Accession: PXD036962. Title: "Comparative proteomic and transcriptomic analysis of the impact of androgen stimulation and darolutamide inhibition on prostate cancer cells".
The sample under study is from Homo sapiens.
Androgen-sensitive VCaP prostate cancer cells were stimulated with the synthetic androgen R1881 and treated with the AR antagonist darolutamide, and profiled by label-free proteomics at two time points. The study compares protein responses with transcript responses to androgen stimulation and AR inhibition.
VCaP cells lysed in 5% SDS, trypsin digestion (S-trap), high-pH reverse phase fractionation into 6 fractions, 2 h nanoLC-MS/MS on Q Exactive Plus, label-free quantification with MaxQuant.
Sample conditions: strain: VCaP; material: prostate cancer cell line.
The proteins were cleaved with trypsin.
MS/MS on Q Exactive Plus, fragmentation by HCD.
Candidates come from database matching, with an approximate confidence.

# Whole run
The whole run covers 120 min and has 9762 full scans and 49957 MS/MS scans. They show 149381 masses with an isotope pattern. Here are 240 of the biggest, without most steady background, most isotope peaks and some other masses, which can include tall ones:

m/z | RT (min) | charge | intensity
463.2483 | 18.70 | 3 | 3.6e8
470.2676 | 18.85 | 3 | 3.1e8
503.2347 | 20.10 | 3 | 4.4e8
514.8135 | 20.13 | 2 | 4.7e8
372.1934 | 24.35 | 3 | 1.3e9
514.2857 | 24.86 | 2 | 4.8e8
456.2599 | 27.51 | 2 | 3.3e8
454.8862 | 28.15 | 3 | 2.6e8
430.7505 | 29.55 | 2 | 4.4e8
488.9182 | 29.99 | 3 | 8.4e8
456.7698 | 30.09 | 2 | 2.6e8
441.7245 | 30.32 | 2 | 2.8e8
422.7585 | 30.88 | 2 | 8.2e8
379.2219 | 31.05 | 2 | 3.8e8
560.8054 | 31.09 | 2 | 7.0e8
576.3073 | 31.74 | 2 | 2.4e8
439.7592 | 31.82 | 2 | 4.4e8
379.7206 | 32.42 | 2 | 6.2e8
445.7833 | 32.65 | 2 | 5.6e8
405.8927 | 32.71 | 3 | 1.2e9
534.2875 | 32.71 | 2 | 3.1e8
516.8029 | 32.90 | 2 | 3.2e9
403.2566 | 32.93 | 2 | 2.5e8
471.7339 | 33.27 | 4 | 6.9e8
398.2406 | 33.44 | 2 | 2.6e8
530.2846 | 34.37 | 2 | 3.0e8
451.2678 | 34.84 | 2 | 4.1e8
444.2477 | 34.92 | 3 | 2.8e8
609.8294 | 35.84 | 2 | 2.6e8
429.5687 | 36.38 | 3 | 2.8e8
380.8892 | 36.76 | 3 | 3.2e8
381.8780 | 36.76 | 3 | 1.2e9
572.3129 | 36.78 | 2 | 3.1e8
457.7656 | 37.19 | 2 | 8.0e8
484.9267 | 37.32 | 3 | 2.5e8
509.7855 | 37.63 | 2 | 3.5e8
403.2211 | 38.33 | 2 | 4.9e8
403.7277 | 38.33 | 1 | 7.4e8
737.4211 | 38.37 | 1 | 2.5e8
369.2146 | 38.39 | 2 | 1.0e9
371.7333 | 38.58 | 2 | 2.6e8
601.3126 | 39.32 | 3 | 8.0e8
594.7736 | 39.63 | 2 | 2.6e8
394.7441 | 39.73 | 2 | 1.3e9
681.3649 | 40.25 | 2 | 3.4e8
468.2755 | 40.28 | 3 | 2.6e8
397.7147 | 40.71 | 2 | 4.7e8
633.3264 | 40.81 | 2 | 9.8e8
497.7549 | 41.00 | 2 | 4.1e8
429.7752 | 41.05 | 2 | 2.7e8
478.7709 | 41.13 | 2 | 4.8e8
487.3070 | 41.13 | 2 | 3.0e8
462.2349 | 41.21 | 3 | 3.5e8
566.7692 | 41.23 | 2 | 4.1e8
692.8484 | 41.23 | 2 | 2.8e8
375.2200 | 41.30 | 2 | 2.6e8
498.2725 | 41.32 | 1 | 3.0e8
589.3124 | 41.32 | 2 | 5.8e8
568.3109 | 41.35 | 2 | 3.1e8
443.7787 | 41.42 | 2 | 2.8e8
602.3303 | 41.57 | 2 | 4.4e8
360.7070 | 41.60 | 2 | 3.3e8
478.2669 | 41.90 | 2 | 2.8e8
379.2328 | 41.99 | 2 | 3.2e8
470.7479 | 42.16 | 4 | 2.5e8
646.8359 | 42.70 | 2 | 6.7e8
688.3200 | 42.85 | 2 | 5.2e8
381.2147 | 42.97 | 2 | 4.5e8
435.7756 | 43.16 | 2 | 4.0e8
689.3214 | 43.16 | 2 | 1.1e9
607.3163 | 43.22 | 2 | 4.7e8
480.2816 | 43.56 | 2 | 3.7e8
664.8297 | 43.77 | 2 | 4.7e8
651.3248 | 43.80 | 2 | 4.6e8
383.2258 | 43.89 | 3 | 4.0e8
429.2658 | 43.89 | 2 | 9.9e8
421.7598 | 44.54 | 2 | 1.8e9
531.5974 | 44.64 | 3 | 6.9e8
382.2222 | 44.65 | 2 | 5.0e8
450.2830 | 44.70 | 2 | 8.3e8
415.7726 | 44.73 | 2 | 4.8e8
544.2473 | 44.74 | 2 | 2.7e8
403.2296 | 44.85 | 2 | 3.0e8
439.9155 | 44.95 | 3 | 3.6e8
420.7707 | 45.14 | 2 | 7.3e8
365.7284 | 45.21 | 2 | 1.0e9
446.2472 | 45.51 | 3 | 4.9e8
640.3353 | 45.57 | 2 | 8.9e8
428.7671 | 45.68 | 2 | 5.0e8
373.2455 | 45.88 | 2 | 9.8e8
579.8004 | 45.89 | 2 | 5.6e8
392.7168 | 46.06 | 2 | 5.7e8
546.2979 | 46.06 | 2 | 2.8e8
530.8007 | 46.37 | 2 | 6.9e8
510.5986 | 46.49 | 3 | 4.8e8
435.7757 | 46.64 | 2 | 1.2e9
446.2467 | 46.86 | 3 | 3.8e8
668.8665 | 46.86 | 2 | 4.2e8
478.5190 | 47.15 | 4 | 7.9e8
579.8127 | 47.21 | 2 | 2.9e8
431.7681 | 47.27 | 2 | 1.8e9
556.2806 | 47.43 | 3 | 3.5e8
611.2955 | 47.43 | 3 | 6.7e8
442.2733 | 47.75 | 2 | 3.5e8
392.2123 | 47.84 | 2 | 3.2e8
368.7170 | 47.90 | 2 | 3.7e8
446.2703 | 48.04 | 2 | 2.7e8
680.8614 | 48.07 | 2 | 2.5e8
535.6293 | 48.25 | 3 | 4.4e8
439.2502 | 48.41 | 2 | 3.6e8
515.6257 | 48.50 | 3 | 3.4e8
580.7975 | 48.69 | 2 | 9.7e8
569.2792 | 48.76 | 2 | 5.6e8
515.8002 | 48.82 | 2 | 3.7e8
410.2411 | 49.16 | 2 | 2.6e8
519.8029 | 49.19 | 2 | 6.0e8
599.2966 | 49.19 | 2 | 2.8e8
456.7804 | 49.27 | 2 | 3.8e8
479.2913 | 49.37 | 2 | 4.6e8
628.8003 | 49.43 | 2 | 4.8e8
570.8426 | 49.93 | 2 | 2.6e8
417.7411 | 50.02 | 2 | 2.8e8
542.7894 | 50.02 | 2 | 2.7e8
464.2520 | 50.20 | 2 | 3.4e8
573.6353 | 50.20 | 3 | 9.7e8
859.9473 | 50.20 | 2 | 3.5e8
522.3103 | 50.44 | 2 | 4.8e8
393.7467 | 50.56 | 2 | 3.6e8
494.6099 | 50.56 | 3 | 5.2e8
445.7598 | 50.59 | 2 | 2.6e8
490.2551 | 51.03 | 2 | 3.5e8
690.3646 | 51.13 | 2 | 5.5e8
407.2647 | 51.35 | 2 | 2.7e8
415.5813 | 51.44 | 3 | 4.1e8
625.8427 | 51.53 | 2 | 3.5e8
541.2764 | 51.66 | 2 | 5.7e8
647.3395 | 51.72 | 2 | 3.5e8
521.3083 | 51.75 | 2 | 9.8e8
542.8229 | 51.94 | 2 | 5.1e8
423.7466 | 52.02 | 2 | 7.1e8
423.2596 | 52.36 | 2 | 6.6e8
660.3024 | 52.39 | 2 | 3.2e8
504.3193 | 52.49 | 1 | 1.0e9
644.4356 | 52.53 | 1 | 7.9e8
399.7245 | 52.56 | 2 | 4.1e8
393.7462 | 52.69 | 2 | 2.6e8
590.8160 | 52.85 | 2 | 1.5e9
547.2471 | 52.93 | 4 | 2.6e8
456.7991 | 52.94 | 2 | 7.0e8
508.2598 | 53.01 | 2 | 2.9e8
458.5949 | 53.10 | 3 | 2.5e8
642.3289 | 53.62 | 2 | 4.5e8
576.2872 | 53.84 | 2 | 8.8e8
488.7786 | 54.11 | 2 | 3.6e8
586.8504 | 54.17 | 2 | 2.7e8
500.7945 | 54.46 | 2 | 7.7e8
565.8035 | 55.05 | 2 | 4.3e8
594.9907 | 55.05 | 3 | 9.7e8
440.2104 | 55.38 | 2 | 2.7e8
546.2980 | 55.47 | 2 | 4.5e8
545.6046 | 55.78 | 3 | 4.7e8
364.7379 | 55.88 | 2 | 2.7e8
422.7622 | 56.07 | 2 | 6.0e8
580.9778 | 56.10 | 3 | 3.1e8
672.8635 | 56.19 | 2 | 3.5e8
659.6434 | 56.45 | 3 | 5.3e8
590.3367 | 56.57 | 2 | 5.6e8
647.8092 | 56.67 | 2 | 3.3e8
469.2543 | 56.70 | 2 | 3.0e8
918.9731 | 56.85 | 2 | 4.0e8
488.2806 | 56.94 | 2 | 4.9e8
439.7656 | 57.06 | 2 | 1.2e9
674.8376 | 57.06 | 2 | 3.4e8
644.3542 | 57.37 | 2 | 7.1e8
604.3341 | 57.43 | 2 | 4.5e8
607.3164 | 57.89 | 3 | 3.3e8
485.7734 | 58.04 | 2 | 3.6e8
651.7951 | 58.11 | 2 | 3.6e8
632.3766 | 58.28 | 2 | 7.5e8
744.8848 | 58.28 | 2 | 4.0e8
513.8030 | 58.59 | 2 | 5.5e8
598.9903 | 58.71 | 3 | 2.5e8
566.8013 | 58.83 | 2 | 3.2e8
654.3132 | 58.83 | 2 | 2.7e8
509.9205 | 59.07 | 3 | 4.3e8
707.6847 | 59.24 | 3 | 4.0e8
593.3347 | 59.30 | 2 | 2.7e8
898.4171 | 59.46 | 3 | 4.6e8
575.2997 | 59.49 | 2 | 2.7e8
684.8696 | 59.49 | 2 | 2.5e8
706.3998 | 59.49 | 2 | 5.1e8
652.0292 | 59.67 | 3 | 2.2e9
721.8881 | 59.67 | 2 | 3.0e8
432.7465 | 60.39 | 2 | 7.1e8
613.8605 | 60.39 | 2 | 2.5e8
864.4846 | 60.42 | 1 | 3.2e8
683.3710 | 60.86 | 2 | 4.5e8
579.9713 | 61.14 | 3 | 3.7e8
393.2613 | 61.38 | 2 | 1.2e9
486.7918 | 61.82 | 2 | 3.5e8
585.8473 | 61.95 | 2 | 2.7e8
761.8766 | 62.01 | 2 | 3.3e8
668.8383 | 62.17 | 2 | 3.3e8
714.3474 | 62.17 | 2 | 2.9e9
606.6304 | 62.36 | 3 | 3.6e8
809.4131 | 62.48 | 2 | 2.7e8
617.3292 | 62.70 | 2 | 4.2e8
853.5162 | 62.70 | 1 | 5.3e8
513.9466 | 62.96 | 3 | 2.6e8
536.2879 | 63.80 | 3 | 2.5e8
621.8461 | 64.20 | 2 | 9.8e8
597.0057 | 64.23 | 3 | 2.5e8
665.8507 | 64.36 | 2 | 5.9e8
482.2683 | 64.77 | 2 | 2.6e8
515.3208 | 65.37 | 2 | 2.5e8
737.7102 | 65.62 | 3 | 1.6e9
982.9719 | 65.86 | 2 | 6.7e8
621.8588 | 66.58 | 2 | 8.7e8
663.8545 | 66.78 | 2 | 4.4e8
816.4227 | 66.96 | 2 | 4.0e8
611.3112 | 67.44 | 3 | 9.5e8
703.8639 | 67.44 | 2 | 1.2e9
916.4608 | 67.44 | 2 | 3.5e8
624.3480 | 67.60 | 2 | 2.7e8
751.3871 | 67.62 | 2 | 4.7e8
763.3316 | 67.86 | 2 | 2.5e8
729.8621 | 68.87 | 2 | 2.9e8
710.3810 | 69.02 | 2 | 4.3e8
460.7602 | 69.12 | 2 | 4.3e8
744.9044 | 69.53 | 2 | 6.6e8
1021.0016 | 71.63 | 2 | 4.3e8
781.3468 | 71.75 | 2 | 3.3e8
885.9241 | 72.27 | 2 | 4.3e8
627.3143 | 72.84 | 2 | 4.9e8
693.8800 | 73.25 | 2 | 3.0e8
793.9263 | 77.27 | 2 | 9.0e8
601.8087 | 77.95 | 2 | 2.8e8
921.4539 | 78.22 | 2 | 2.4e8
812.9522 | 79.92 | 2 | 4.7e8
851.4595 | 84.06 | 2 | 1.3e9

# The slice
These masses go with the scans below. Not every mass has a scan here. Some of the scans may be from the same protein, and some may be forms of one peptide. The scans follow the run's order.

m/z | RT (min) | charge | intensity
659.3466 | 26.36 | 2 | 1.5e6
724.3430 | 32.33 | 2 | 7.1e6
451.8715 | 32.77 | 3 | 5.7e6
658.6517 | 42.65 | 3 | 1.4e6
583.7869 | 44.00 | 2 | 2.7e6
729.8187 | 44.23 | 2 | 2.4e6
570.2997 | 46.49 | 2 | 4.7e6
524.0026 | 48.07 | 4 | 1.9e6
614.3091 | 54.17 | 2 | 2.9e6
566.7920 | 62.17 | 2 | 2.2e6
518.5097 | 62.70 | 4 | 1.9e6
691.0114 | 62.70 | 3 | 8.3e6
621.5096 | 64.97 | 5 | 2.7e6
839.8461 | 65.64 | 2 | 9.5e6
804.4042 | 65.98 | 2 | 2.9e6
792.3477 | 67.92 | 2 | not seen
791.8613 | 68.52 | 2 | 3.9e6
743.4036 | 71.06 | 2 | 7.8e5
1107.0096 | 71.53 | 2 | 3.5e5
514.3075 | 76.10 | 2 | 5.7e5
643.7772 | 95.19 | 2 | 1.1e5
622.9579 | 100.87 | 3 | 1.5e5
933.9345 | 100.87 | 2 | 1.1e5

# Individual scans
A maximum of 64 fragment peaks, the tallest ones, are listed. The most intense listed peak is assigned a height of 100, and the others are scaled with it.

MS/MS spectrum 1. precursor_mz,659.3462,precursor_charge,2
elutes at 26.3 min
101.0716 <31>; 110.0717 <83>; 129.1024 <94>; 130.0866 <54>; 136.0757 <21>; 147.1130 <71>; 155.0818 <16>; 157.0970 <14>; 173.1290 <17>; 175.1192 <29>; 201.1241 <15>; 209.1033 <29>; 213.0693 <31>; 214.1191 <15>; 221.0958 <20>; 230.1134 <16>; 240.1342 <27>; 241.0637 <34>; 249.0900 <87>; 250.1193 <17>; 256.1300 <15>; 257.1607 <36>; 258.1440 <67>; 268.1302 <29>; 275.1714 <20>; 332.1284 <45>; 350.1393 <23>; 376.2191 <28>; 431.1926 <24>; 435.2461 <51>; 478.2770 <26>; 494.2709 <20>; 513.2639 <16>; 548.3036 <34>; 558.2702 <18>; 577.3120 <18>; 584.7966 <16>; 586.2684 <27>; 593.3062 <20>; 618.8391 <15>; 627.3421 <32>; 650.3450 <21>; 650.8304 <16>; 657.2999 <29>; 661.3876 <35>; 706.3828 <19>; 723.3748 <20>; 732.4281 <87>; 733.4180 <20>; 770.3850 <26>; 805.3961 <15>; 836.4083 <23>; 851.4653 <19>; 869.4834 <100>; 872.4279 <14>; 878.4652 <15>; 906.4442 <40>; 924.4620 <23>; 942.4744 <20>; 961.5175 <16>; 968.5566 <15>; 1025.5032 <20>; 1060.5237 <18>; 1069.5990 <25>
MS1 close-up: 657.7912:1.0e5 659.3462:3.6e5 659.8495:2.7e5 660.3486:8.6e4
Candidate peptides: no peptide assigned

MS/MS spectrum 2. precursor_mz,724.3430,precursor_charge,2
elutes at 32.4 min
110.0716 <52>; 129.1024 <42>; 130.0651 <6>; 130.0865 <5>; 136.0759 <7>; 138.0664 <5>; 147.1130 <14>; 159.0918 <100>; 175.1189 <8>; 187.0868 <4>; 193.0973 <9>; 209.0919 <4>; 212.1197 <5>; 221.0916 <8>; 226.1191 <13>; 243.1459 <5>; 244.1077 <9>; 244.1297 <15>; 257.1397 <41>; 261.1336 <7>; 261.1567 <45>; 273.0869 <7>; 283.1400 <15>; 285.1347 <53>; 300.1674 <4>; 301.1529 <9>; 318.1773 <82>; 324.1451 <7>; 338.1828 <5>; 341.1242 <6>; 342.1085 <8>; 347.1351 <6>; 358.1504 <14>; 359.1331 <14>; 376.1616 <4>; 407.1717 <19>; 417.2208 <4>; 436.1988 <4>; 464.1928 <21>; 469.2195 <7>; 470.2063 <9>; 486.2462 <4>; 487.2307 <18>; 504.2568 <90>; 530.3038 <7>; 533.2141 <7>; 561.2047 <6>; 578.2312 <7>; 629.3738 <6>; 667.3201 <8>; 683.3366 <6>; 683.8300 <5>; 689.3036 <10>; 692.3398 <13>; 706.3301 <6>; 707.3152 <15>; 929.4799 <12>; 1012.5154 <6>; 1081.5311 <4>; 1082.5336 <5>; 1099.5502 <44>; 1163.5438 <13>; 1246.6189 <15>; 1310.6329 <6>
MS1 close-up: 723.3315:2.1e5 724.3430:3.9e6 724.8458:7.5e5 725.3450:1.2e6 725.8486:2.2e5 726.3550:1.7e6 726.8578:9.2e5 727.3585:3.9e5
Candidate peptides:
- HFSM[Oxidation]GNEVLQNR | 99%
Matched peaks: y1 at 175.1189, y3 at 417.2208, y4 at 530.3038, y5 at 629.3738, y8 at 929.4799, y10 at 1163.5438, b2 at 285.1347, y9-64 at 1012.5154, y10-64 at 1099.5502, y11-64 at 1246.6189, a2 at 257.1397, precursor-64^2 at 692.3398, H immonium at 110.0716

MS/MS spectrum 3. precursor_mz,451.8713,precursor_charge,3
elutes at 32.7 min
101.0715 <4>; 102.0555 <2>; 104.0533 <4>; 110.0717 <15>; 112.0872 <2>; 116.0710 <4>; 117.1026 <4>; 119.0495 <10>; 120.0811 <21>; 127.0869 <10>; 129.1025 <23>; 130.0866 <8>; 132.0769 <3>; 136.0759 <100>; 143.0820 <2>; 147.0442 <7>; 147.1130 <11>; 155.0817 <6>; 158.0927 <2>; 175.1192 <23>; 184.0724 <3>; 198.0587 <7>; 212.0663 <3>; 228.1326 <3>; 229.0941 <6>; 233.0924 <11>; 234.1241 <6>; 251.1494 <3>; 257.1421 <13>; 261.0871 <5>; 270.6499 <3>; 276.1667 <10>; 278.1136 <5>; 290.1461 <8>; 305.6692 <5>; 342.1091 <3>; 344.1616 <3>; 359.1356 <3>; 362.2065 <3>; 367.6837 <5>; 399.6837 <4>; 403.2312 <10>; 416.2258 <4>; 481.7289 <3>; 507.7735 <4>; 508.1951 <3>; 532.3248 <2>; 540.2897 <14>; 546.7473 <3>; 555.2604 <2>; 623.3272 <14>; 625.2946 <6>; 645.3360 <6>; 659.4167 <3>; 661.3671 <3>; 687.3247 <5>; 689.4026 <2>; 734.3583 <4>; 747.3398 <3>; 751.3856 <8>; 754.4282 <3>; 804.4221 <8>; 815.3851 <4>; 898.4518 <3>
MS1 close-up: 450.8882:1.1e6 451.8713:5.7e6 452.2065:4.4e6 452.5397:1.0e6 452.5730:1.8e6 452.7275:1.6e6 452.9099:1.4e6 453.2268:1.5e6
Candidate peptides:
- YNNFQM[Oxidation]HLDR | 99%
Matched peaks: y1 at 175.1192, y2 at 290.1461, y3 at 403.2312, y4 at 540.2897, y4^2 at 270.6499, y5 at 687.3247, y6 at 815.3851, y7^2 at 481.7289, b2 at 278.1136, y1-17 at 158.0927, y5-64 at 623.3272, y6-64 at 751.3856, y6-17^2 at 399.6837, y7-64 at 898.4518, b2-17 at 261.0871, internal NN at 229.0941, internal HL at 251.1494, Q immonium at 101.0715, M immonium at 104.0533, H immonium at 110.0717, R-17 immonium at 112.0872, F immonium at 120.0811, Y immonium at 136.0759

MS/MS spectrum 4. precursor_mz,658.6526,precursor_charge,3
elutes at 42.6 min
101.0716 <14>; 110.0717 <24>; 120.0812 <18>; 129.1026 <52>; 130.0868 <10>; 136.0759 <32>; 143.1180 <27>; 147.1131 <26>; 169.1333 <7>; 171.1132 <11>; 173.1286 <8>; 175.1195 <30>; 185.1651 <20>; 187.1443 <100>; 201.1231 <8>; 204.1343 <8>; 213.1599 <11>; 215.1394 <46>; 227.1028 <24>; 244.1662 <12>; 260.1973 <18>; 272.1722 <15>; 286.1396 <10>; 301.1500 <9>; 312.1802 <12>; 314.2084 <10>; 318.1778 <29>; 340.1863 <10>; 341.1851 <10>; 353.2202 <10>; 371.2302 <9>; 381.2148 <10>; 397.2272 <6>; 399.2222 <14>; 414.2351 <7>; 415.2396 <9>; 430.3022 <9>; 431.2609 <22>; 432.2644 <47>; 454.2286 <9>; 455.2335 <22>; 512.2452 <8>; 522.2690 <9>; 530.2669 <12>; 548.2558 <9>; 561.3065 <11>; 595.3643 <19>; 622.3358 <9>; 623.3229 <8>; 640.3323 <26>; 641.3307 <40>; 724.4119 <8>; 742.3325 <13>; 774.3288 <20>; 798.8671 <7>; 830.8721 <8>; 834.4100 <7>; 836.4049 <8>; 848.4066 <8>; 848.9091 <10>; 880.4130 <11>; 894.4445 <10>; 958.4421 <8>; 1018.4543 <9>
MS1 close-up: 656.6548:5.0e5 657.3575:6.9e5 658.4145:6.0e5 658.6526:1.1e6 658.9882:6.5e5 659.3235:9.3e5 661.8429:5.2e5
Candidate peptides:
- TIVIYSSDHGELAM[Oxidation]EHR | 90%
Matched peaks: y1 at 175.1195, y2 at 312.1802, y8 at 958.4421, y9^2 at 548.2558, y13^2 at 774.3288, y14^2 at 830.8721, y15^2 at 880.4130, b2 at 215.1394, b3 at 314.2084, y8-64 at 894.4445, y13-64^2 at 742.3325, y15-64^2 at 848.4066, a2 at 187.1443, H immonium at 110.0717, Y immonium at 136.0759, y15-64^2 M+1 at 848.9091

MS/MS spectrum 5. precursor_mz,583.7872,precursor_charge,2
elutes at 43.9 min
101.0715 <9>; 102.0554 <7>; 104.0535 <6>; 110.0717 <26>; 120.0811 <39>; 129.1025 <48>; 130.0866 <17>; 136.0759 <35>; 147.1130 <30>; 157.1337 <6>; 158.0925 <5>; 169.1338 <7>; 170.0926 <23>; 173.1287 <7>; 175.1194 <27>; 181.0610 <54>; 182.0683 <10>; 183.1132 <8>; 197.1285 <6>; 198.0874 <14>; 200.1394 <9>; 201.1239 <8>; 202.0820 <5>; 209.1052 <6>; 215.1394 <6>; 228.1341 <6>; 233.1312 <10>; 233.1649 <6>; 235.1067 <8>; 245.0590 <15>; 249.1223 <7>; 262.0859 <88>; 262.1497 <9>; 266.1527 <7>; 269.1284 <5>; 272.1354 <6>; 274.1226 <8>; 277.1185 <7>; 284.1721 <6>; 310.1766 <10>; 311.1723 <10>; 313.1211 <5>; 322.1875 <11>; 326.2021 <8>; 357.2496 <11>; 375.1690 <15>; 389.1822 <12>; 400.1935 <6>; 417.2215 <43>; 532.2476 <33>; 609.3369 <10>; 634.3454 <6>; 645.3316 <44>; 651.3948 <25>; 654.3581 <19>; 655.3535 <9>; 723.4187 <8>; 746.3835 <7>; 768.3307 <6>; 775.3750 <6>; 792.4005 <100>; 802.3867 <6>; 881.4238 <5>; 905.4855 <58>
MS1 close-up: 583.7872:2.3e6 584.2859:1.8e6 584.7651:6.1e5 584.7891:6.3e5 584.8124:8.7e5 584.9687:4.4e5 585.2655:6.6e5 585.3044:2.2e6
Candidate peptides:
- NM[Oxidation]IFIDQNR | 99%
Matched peaks: y1 at 175.1194, y3 at 417.2215, y4 at 532.2476, y5 at 645.3316, y6 at 792.4005, y7 at 905.4855, b2 at 262.0859, b3 at 375.1690, y1-17 at 158.0925, y2-17 at 272.1354, y3-17 at 400.1935, y6-17 at 775.3750, b2-64 at 198.0874, b2-17 at 245.0590, b3-64 at 311.1723, Q immonium at 101.0715, M immonium at 104.0535, F immonium at 120.0811

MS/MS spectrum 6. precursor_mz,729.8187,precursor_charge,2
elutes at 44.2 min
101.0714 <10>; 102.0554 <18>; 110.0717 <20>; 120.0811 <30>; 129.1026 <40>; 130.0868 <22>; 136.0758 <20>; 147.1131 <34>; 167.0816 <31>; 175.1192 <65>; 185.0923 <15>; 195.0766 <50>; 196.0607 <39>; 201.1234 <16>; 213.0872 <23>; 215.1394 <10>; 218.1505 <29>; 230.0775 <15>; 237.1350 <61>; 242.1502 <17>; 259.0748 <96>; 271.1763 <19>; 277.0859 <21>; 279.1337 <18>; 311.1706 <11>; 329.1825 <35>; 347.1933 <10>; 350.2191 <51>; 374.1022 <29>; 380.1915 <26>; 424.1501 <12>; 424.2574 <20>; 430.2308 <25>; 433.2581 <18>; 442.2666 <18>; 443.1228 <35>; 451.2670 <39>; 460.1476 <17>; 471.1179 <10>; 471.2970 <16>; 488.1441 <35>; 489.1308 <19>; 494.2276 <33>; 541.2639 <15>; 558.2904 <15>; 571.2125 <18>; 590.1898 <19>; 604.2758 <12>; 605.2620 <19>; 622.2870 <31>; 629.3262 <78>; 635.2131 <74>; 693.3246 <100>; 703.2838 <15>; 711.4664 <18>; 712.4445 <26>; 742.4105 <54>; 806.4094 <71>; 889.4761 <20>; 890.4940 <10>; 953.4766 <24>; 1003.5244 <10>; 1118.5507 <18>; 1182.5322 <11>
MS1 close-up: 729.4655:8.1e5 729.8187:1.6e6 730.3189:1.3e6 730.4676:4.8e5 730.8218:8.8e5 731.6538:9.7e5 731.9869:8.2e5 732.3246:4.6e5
Candidate peptides:
- EM[Oxidation]DNFLAQM[Oxidation]EAK | 99%
Matched peaks: y1 at 147.1131, y2 at 218.1505, y3 at 347.1933, y4 at 494.2276, y5 at 622.2870, y6 at 693.3246, y7 at 806.4094, y8 at 953.4766, b2 at 277.0859, y1-18 at 129.1026, y1-17 at 130.0868, y2-17 at 201.1234, y3-18 at 329.1825, y4-64 at 430.2308, y5-64 at 558.2904, y5-18 at 604.2758, y5-17 at 605.2620, y6-64 at 629.3262, y7-64 at 742.4105, y8-64 at 889.4761, y9-64 at 1003.5244, y10-64 at 1118.5507, b2-64 at 213.0872, b2-18 at 259.0748, b3-18 at 374.1022, b4-18 at 488.1441, b4-17 at 489.1308, b5-18 at 635.2131, a1 at 102.0554, internal DN at 230.0775, Q immonium at 101.0714, F immonium at 120.0811

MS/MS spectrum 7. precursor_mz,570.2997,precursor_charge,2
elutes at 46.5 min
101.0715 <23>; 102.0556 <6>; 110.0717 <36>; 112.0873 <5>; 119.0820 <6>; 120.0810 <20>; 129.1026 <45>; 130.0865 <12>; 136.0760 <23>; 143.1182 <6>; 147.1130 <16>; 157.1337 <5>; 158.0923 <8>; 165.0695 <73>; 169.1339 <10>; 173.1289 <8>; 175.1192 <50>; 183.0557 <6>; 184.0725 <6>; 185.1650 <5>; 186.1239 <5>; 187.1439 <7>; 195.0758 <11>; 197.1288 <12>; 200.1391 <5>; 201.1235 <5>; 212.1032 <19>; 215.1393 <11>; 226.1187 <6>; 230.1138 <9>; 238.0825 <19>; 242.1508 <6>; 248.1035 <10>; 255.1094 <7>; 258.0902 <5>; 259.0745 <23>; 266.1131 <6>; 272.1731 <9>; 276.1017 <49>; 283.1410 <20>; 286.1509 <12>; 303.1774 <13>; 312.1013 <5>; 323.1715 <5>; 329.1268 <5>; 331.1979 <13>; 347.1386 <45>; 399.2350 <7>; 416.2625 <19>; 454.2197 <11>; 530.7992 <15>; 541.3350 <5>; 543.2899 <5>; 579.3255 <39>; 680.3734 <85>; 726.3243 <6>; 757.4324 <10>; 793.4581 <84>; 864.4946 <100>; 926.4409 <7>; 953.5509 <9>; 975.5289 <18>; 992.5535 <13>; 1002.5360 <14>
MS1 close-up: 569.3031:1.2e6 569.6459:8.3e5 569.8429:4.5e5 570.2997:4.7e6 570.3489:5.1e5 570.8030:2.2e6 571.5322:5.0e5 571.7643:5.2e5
Candidate peptides:
- M[Oxidation]QALTYLQR | 99%
Matched peaks: y1 at 175.1192, y2 at 303.1774, y3 at 416.2625, y4 at 579.3255, y5 at 680.3734, y6 at 793.4581, y7 at 864.4946, y8 at 992.5535, b2 at 276.1017, b3 at 347.1386, y1-17 at 158.0923, y2-17 at 286.1509, y3-17 at 399.2350, y8-17 at 975.5289, b2-64 at 212.1032, b2-18 at 258.0902, b2-17 at 259.0745, b3-64 at 283.1410, b3-18 at 329.1268, a2 at 248.1035, internal LT-28 at 187.1439, internal LT-18 at 197.1288, internal LT at 215.1393, internal LQ at 242.1508, Q immonium at 101.0715, R-17 immonium at 112.0873, Y immonium at 136.0760

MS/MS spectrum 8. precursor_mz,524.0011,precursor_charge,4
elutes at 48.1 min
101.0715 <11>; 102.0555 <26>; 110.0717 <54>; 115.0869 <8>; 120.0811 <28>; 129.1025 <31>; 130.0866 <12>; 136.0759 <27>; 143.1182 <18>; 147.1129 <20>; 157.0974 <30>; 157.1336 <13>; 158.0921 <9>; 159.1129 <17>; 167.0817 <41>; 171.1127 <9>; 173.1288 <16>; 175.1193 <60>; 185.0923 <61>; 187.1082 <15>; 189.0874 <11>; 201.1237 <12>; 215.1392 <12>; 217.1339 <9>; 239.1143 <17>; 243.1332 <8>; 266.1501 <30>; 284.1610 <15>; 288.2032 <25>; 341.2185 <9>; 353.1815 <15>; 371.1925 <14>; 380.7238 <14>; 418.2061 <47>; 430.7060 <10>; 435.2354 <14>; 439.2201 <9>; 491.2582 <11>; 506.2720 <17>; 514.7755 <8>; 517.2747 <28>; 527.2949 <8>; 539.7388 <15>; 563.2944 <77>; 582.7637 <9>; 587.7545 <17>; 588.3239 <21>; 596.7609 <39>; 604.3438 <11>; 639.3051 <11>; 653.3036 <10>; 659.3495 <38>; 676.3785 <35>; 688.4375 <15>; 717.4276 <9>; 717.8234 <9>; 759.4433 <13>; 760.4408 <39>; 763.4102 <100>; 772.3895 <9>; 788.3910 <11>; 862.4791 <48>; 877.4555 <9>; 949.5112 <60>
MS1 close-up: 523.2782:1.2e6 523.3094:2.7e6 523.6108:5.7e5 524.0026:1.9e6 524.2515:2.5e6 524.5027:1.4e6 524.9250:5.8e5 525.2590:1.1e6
Candidate peptides:
- HTLEQHNW[Dioxidation]NIEAAVQDR | 85%
Matched peaks: y1 at 175.1193, y3 at 418.2061, y4 at 517.2747, y6 at 659.3495, y7 at 788.3910, b2 at 239.1143, b7^2 at 430.7060, b8^2 at 539.7388, b9^2 at 596.7609, b10^2 at 653.3036, b11^2 at 717.8234, y1-17 at 158.0921, b9-18^2 at 587.7545, internal LEQ-18 at 353.1815, internal LEQ at 371.1925, Q immonium at 101.0715, E immonium at 102.0555, H immonium at 110.0717

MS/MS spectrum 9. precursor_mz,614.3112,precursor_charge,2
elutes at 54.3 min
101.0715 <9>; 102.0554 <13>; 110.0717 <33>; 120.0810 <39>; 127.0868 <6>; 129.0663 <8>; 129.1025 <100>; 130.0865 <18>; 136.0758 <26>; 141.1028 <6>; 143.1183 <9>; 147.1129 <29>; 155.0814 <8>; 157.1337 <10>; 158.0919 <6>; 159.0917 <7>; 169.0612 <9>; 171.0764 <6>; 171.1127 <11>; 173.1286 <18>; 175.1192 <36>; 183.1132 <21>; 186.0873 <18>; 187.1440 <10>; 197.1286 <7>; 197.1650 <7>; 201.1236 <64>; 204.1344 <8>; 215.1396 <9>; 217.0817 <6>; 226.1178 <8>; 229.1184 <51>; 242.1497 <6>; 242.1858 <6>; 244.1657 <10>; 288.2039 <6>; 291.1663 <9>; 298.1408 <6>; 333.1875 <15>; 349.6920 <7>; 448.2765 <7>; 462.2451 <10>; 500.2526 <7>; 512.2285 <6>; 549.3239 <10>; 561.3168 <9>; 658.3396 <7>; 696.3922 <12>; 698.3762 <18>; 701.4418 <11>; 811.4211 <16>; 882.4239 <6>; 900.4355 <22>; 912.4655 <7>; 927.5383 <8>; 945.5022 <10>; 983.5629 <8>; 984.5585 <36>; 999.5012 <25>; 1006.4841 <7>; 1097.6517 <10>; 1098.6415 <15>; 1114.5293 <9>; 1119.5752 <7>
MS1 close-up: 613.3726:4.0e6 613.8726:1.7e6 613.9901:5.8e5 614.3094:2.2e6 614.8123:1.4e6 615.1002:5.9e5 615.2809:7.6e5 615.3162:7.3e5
Candidate peptides:
- DLVSDHVTWR | 99%
Matched peaks: y1 at 175.1192, y3 at 462.2451, y4 at 561.3168, y5 at 698.3762, y5^2 at 349.6920, y7 at 900.4355, y8 at 999.5012, y8^2 at 500.2526, b2 at 229.1184, y1-17 at 158.0919, y7-18 at 882.4239, b5-18 at 512.2285, a2 at 201.1236, H immonium at 110.0717, W immonium at 159.0917

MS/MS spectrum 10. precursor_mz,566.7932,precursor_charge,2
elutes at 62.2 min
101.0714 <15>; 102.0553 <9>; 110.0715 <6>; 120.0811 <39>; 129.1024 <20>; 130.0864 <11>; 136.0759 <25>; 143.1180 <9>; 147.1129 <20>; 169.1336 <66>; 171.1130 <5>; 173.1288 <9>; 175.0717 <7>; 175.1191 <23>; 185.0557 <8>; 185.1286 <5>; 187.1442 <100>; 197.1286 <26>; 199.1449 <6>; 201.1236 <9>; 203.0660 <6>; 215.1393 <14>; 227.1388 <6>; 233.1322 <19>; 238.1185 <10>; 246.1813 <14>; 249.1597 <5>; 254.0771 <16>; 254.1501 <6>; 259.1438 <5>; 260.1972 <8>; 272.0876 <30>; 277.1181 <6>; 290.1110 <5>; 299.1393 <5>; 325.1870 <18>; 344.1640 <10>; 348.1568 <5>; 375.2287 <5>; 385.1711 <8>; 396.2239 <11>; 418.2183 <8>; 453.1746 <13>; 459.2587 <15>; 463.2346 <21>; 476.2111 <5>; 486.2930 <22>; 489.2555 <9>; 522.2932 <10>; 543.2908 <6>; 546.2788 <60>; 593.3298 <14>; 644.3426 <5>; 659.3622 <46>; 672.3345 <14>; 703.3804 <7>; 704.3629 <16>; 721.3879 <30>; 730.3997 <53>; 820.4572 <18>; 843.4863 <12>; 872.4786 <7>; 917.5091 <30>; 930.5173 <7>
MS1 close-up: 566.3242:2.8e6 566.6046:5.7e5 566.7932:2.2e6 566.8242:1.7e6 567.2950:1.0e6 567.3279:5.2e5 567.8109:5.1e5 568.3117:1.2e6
Candidate peptides:
- DSSLALGAGWR | 99%
Matched peaks: y1 at 175.1191, y3 at 418.2183, y4 at 489.2555, y5 at 546.2788, y6 at 659.3622, y7 at 730.3997, y8 at 843.4863, y9 at 930.5173, b2 at 203.0660, b2-18 at 185.0557, b3-18 at 272.0876, b4-18 at 385.1711, a2 at 175.0717
Further peaks fit a co-eluting peptide: TIPVQAFEVK, 2+, precursor 566.33. Ions: y1 at 147.1129, b2 at 215.1393, y2 at 246.1813, y4 at 522.2932, y5 at 593.3298, y6 at 721.3879, y7 at 820.4572, y8 at 917.5091

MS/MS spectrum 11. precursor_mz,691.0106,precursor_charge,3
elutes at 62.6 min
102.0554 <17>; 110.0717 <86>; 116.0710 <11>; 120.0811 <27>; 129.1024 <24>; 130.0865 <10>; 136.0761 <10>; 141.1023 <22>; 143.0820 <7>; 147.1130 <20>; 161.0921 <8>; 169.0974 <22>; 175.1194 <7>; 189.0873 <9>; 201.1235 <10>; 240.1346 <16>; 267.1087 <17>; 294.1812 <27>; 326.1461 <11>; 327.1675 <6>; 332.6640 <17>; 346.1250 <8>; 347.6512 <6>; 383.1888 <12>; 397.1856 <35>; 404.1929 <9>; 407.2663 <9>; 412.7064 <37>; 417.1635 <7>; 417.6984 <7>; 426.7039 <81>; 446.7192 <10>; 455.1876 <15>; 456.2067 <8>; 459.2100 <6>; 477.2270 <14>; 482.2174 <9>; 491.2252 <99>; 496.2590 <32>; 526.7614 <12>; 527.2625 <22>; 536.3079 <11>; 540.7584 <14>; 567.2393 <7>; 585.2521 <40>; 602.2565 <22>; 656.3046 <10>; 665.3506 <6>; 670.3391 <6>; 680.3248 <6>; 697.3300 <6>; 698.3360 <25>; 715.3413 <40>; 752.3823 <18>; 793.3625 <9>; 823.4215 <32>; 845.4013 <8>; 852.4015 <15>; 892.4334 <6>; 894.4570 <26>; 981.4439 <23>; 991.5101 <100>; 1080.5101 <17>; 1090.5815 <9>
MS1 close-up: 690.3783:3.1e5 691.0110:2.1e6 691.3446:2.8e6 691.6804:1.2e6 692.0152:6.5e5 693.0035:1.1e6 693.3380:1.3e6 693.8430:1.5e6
Candidate peptides:
- STHEFLHEVPAASEEIFK | 99%
Matched peaks: y1 at 147.1130, y2 at 294.1812, y3 at 407.2663, y4 at 536.3079, y5 at 665.3506, y6 at 752.3823, y7 at 823.4215, y8 at 894.4570, y9 at 991.5101, y9^2 at 496.2590, y10 at 1090.5815, b2 at 189.0873, b3 at 326.1461, b4 at 455.1876, b5 at 602.2565, b6 at 715.3413, b7 at 852.4015, b7^2 at 426.7039, b8 at 981.4439, b8^2 at 491.2252, b9 at 1080.5101, b9^2 at 540.7584, y1-18 at 129.1024, y1-17 at 130.0865, b6-18 at 697.3300, b7-18^2 at 417.6984, b8-18^2 at 482.2174, a2 at 161.0921, internal PA-28 at 141.1023, internal AA at 143.0820, internal PA at 169.0974, internal PAA at 240.1346, internal HE at 267.1087, internal PAAS at 327.1675, internal SEE at 346.1250, internal ASEE at 417.1635, internal PAASE at 456.2067, internal SEEI at 459.2100, internal HEFL at 527.2625, internal PAASEE at 585.2521, E immonium at 102.0554, H immonium at 110.0717, F immonium at 120.0811

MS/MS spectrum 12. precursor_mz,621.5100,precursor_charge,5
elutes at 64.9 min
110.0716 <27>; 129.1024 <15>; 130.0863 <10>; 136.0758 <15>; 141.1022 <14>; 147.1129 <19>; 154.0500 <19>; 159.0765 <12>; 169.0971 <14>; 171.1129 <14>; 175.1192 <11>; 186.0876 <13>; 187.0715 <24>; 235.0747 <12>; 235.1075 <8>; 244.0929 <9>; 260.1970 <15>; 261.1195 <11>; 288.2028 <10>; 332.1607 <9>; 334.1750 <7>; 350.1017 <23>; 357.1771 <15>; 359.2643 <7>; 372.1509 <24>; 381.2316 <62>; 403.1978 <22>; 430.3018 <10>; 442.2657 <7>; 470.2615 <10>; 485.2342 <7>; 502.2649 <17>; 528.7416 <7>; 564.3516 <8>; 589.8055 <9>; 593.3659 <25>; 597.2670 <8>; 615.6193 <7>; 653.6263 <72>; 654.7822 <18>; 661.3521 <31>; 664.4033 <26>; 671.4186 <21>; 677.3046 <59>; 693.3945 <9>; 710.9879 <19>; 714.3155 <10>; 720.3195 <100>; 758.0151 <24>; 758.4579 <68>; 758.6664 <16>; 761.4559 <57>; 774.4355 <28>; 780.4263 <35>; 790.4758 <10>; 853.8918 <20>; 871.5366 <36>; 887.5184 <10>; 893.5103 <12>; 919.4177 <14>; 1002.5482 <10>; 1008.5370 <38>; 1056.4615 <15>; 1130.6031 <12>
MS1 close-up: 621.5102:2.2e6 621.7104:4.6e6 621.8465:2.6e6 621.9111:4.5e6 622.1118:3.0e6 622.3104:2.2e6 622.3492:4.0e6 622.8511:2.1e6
Candidate peptides:
- FRDEELEHHDIGLDHDAELAPAYAVLK | 99%
Matched peaks: y1 at 147.1129, y2 at 260.1970, y3 at 359.2643, y4 at 430.3018, y5 at 593.3659, y6 at 664.4033, y7 at 761.4559, y7^2 at 381.2316, b7 at 919.4177, b8^2 at 528.7416, b9^2 at 597.2670, b10^2 at 654.7822, b14^2 at 853.8918, b16^3 at 653.6263, b17^3 at 677.3046, b18^3 at 720.3195, b19^3 at 758.0151, y1-18 at 129.1024, y1-17 at 130.0863, internal AP-28 at 141.1022, internal AP at 169.0971, internal IG at 171.1129, internal AY at 235.1075, internal PAY at 332.1607, internal YAV at 334.1750, internal APAY at 403.1978, internal PAYAV at 502.2649, H immonium at 110.0716, Y immonium at 136.0758
Further peaks fit a co-eluting peptide: DAGQISGLNVLR, 2+, precursor 621.85. Ions: y1 at 175.1192, b2 at 187.0715, b3 at 244.0929, y2 at 288.2028, b4 at 372.1509, b5 at 485.2342, y6 at 671.4186, y8 at 871.5366

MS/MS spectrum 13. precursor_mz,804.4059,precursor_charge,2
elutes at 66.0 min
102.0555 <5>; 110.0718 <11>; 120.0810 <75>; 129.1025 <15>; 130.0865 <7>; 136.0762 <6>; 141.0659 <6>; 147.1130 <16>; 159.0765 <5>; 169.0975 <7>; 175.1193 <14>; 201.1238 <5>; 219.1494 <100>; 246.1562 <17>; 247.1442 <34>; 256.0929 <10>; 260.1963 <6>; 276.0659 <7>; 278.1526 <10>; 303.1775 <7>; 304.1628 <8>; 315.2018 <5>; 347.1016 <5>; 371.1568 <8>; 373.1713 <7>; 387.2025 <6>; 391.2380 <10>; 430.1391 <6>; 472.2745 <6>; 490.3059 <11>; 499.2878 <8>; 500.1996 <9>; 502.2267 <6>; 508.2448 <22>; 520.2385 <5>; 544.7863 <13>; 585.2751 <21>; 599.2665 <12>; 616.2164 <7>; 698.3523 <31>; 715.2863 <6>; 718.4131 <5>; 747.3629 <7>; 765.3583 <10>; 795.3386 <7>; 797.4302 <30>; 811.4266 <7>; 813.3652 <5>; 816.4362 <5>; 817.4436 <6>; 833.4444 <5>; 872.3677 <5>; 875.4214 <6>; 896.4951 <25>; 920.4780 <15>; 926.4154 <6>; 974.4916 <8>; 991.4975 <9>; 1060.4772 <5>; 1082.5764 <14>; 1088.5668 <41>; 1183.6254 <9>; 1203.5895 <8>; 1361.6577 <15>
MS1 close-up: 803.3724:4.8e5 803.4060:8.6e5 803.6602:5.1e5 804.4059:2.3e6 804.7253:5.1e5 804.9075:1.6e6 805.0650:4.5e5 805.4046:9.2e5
Candidate peptides:
- FVGTDPASDEVVLMK | 99%
Matched peaks: y1 at 147.1130, y2 at 278.1526, y3 at 391.2380, y4 at 490.3059, y6 at 718.4131, y7 at 833.4444, y8 at 920.4780, y10 at 1088.5668, y10^2 at 544.7863, y11 at 1203.5895, y13 at 1361.6577, b2 at 247.1442, b3 at 304.1628, b5 at 520.2385, y1-18 at 129.1025, y1-17 at 130.0865, y9-17 at 974.4916, b4-18 at 387.2025, b5-18 at 502.2267, b9-18 at 872.3677, a2 at 219.1494, internal GT-18 at 141.0659, internal GT at 159.0765, internal PA at 169.0975, internal GTDP at 371.1568, internal VGTD at 373.1713, internal PASDE at 500.1996, internal PASDEV at 599.2665, E immonium at 102.0555, F immonium at 120.0810

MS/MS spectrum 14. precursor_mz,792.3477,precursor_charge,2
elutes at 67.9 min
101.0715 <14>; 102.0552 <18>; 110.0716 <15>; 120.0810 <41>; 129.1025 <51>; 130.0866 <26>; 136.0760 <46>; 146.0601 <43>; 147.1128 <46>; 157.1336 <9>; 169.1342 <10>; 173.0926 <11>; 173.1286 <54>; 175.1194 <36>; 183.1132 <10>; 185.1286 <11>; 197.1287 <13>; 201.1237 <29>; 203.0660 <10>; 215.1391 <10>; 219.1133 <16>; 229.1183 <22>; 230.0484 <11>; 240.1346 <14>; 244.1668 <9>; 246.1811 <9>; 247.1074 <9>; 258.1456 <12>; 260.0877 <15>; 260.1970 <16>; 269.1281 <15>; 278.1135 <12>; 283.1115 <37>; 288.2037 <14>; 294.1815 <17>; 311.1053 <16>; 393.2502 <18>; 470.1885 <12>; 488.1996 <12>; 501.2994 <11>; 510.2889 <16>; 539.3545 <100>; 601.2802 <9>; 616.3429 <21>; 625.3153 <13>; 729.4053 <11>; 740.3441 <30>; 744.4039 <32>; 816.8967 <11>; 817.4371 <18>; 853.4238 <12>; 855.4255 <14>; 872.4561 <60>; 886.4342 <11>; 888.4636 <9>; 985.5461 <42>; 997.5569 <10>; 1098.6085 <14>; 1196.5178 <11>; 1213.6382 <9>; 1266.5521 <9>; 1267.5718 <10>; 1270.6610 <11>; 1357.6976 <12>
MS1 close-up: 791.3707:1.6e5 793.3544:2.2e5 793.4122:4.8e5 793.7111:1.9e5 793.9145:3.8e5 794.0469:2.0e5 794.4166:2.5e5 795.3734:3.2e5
Candidate peptides:
- M[Oxidation]YSDAFLN[Deamidated]DSYLK | 99%
Matched peaks: y1 at 147.1128, y2 at 260.1970, y4 at 510.2889, y5 at 625.3153, y6 at 740.3441, y7 at 853.4238, b2 at 311.1053, y1-18 at 129.1025, y1-17 at 130.0866, b2-64 at 247.1074, a2 at 283.1115, F immonium at 120.0810, Y immonium at 136.0760

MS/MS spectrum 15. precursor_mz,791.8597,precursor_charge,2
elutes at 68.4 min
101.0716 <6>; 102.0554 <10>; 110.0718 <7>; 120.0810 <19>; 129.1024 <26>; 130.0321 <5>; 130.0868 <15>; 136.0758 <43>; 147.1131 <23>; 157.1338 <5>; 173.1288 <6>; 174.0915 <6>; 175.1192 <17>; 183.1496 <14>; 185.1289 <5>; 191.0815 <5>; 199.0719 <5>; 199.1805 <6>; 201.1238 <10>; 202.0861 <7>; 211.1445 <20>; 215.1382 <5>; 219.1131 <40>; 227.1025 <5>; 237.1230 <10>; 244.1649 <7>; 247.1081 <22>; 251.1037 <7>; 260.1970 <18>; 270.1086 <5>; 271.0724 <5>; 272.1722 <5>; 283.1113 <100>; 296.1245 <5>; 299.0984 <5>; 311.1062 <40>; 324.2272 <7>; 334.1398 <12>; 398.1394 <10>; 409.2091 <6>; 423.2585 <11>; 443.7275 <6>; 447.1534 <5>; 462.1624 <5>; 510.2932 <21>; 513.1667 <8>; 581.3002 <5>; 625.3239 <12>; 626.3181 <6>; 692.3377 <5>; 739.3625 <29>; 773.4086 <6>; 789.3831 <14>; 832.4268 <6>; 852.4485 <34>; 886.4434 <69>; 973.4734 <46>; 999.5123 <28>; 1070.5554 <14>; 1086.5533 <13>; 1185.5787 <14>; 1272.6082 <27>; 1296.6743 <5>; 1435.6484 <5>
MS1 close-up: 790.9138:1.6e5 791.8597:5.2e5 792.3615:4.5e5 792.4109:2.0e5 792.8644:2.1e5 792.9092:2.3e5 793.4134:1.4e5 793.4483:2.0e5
Compared with scan 14, this peptide measures about 0.98 Da lighter. The peaks in common include scan 14's b2, y1, y2, y4 and y5. Shifted by that mass: scan 14's y6 to 739.3625, y7 to 852.4485.
Candidate peptides:
- M[Oxidation]YSDAFLNDSYLK | 99%
Matched peaks: y1 at 147.1131, y2 at 260.1970, y3 at 423.2585, y4 at 510.2932, y5 at 625.3239, y6 at 739.3625, y7 at 852.4485, y8 at 999.5123, y9 at 1070.5554, y10 at 1185.5787, y11 at 1272.6082, b2 at 311.1062, b3 at 398.1394, b4 at 513.1667, y1-18 at 129.1024, y1-17 at 130.0868, b2-64 at 247.1081, b3-64 at 334.1398, a2 at 283.1113, internal AF at 219.1131, internal YS at 251.1037, F immonium at 120.0810, Y immonium at 136.0758

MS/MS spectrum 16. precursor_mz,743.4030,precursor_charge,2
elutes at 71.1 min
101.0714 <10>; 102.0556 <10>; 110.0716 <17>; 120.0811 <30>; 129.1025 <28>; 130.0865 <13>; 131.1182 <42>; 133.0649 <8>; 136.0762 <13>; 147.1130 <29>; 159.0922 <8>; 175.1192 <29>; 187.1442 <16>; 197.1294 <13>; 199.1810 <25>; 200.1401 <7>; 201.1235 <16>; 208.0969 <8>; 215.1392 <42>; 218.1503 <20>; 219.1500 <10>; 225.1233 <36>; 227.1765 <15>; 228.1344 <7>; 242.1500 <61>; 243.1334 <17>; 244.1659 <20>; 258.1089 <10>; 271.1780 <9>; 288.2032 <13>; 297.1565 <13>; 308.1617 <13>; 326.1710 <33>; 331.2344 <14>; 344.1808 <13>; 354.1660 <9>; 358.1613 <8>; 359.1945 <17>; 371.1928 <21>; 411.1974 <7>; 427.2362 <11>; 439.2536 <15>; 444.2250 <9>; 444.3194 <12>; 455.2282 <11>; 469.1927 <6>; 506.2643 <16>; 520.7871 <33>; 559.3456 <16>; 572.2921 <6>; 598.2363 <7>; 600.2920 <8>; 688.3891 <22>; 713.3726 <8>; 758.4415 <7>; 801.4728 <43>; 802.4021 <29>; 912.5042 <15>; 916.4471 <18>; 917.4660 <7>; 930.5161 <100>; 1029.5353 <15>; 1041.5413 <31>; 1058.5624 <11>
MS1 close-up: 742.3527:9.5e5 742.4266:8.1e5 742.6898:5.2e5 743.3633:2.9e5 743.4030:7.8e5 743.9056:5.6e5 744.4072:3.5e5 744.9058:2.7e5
Candidate peptides:
- EITIINPAQFPDK | 99%
Matched peaks: y1 at 147.1130, y3 at 359.1945, y4 at 506.2643, y7 at 802.4021, y8 at 916.4471, y9 at 1029.5353, b2 at 243.1334, b3 at 344.1808, y1-18 at 129.1025, y1-17 at 130.0865, b2-18 at 225.1233, b3-18 at 326.1710, b4-18 at 439.2536, a1 at 102.0556, a2 at 215.1392, internal PAQ at 297.1565, internal NPAQ at 411.1974, internal PAQF at 444.2250, Q immonium at 101.0714, F immonium at 120.0811

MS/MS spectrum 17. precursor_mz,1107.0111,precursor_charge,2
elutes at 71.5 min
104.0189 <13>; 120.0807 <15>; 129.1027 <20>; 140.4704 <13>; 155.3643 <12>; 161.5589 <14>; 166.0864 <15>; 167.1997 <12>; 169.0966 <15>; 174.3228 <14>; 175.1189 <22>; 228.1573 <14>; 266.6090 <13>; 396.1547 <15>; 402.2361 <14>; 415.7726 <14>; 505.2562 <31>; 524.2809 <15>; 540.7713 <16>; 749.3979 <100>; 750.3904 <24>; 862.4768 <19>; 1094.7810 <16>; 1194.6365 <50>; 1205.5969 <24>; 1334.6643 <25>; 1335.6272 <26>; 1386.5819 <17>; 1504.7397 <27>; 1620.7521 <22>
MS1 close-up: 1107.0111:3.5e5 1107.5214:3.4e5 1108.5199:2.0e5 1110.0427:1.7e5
Candidate peptides:
- VM[Oxidation]EM[Oxidation]ADGIEVEDLPQFTTR | 90%
Matched peaks: y1 at 175.1189, y4 at 524.2809, y6 at 749.3979, y7 at 862.4768, y10 at 1205.5969, y11 at 1334.6643, y13 at 1504.7397, F immonium at 120.0807

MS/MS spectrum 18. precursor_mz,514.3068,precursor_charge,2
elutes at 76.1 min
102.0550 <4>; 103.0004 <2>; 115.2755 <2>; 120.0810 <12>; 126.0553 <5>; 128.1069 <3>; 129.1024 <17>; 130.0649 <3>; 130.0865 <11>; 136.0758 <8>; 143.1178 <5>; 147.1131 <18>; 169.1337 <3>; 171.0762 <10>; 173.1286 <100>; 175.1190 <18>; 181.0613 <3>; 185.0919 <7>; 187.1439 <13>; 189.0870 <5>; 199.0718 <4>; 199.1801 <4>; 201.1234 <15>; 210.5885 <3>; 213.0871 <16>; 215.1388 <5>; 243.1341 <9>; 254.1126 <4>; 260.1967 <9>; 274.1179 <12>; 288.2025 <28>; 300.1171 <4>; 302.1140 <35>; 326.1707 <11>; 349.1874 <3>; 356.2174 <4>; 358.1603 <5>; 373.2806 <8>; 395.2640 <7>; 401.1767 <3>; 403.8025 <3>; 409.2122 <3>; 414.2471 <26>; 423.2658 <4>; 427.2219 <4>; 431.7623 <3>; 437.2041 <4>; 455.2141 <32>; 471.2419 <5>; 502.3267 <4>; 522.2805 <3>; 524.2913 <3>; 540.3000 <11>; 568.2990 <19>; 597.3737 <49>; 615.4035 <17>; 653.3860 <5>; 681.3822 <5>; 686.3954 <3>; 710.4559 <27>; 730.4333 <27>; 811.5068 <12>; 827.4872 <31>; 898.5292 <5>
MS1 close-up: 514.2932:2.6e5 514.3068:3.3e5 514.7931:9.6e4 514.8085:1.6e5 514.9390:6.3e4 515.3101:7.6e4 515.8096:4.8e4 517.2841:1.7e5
Candidate peptides:
- SLPDLEILK | 99%
Matched peaks: y1 at 147.1131, y2 at 260.1967, y3 at 373.2806, y4 at 502.3267, y5 at 615.4035, y6 at 730.4333, y7 at 827.4872, y7^2 at 414.2471, b2 at 201.1234, y1-18 at 129.1024, y1-17 at 130.0865, a2 at 173.1286, internal LPD at 326.1707, internal LEI at 356.2174, internal DLE at 358.1603, internal PDLE at 455.2141, internal DLEI at 471.2419, internal PDLEI at 568.2990, internal PDLEIL at 681.3822, E immonium at 102.0550

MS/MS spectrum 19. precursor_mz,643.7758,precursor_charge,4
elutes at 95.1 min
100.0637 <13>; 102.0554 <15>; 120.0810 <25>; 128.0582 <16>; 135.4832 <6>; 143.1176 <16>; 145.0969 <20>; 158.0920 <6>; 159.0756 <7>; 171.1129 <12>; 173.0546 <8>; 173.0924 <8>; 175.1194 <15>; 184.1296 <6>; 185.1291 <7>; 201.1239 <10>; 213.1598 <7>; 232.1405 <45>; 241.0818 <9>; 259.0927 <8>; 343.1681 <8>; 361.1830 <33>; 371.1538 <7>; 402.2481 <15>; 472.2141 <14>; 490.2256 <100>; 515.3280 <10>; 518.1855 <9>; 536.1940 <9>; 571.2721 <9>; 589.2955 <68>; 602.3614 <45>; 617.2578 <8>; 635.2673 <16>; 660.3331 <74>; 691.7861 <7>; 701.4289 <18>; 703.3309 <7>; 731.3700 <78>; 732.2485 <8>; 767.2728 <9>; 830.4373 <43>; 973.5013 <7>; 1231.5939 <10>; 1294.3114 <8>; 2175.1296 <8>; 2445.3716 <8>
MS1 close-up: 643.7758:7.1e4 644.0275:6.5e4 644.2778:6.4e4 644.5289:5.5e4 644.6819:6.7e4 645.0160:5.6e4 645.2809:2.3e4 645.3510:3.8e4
Candidate peptides:
- GTSLM[Oxidation]EDDEEPIVEDVMMSSEGR | 30%
- GTSLMEDDEEPIVEDVMM[Oxidation]SSEGR | 15%
- GTSLMEDDEEPIVEDVM[Oxidation]MSSEGR | 15%
Too few site-determining ions to place the modification firmly.
Matched peaks for the first candidate: y1 at 175.1194, y2 at 232.1405, y3 at 361.1830, b2 at 159.0756, b6 at 635.2673, y1-17 at 158.0920, y3-18 at 343.1681, b6-64 at 571.2721, b6-18 at 617.2578, E immonium at 102.0554

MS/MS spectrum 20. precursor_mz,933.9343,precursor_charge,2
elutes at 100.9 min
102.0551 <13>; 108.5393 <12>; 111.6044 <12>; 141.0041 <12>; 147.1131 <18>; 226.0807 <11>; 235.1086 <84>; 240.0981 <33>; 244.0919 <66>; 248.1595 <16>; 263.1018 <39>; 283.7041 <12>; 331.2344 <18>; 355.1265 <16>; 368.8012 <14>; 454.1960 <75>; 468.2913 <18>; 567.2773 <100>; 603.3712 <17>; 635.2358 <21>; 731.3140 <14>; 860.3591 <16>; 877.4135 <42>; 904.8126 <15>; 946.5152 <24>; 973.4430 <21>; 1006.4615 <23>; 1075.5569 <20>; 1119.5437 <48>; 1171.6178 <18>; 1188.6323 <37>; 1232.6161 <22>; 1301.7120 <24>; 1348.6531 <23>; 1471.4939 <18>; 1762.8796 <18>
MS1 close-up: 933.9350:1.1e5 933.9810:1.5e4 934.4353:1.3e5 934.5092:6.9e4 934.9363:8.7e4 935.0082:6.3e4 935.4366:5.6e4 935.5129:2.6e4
Candidate peptides:
- DFEQDILEDMYHAIK | 99%
Matched peaks: y1 at 147.1131, y3 at 331.2344, y4 at 468.2913, y7 at 877.4135, y8 at 1006.4615, y9 at 1119.5437, y10 at 1232.6161, b2 at 263.1018, b5 at 635.2358, a2 at 235.1086, E immonium at 102.0551

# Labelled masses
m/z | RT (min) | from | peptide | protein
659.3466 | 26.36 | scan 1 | unknown | -
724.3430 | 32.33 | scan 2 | HFSM[Oxidation]GNEVLQNR | VPS16
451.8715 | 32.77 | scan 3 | YNNFQM[Oxidation]HLDR | SEC24D
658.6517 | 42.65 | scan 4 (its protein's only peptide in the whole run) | TIVIYSSDHGELAM[Oxidation]EHR | ARSK (rests on one peptide)
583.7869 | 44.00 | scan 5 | NM[Oxidation]IFIDQNR | GUF1
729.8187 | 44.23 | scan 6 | EM[Oxidation]DNFLAQM[Oxidation]EAK | DNAJC9
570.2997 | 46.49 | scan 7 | M[Oxidation]QALTYLQR | GBF1
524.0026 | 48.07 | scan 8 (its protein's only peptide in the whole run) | HTLEQHNW[Dioxidation]NIEAAVQDR | FAF2 (rests on one peptide)
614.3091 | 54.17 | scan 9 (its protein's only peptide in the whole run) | DLVSDHVTWR | FBXW9 (rests on one peptide)
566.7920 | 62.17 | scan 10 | DSSLALGAGWR | GUF1
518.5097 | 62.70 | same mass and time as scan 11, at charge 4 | STHEFLHEVPAASEEIFK | VPS16
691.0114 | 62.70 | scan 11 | STHEFLHEVPAASEEIFK | VPS16
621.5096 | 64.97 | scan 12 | FRDEELEHHDIGLDHDAELAPAYAVLK | COQ7
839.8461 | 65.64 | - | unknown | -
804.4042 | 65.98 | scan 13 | FVGTDPASDEVVLMK | GBF1
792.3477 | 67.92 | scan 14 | M[Oxidation]YSDAFLN[Deamidated]DSYLK | STAG2 (or a close relative)
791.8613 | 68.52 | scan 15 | M[Oxidation]YSDAFLNDSYLK | STAG2 (or a close relative)
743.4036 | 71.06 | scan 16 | EITIINPAQFPDK | GUF1
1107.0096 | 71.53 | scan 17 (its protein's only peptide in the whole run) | VM[Oxidation]EM[Oxidation]ADGIEVEDLPQFTTR | CDKN2AIPNL (rests on one peptide)
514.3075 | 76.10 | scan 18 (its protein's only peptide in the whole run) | SLPDLEILK | FBXO4 (rests on one peptide)
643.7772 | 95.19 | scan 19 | GTSLM[Oxidation]EDDEEPIVEDVMMSSEGR (only a guess) | STAG2, if the peptide is right
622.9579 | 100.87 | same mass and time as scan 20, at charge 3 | DFEQDILEDMYHAIK | GBF1
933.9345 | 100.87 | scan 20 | DFEQDILEDMYHAIK | GBF1

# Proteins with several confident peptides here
- Scans 2 and 11: 2 peptides of Vacuolar protein sorting-associated protein 16 homolog (VPS16, Q9H269). These scans cover residues 118-129 and 322-339 of its 839 residues.
- Scans 5, 10 and 16: 3 peptides of Translation factor GUF1, mitochondrial (GUF1, Q8N442). These scans cover residues 391-401, 451-463 and 501-509 of its 669 residues.
- Scans 7, 13 and 20: 3 peptides of Golgi-specific brefeldin A-resistance guanine nucleotide exchange factor 1 (GBF1, Q92538). These scans cover residues 121-135, 867-881 and 1563-1571 of its 1860 residues.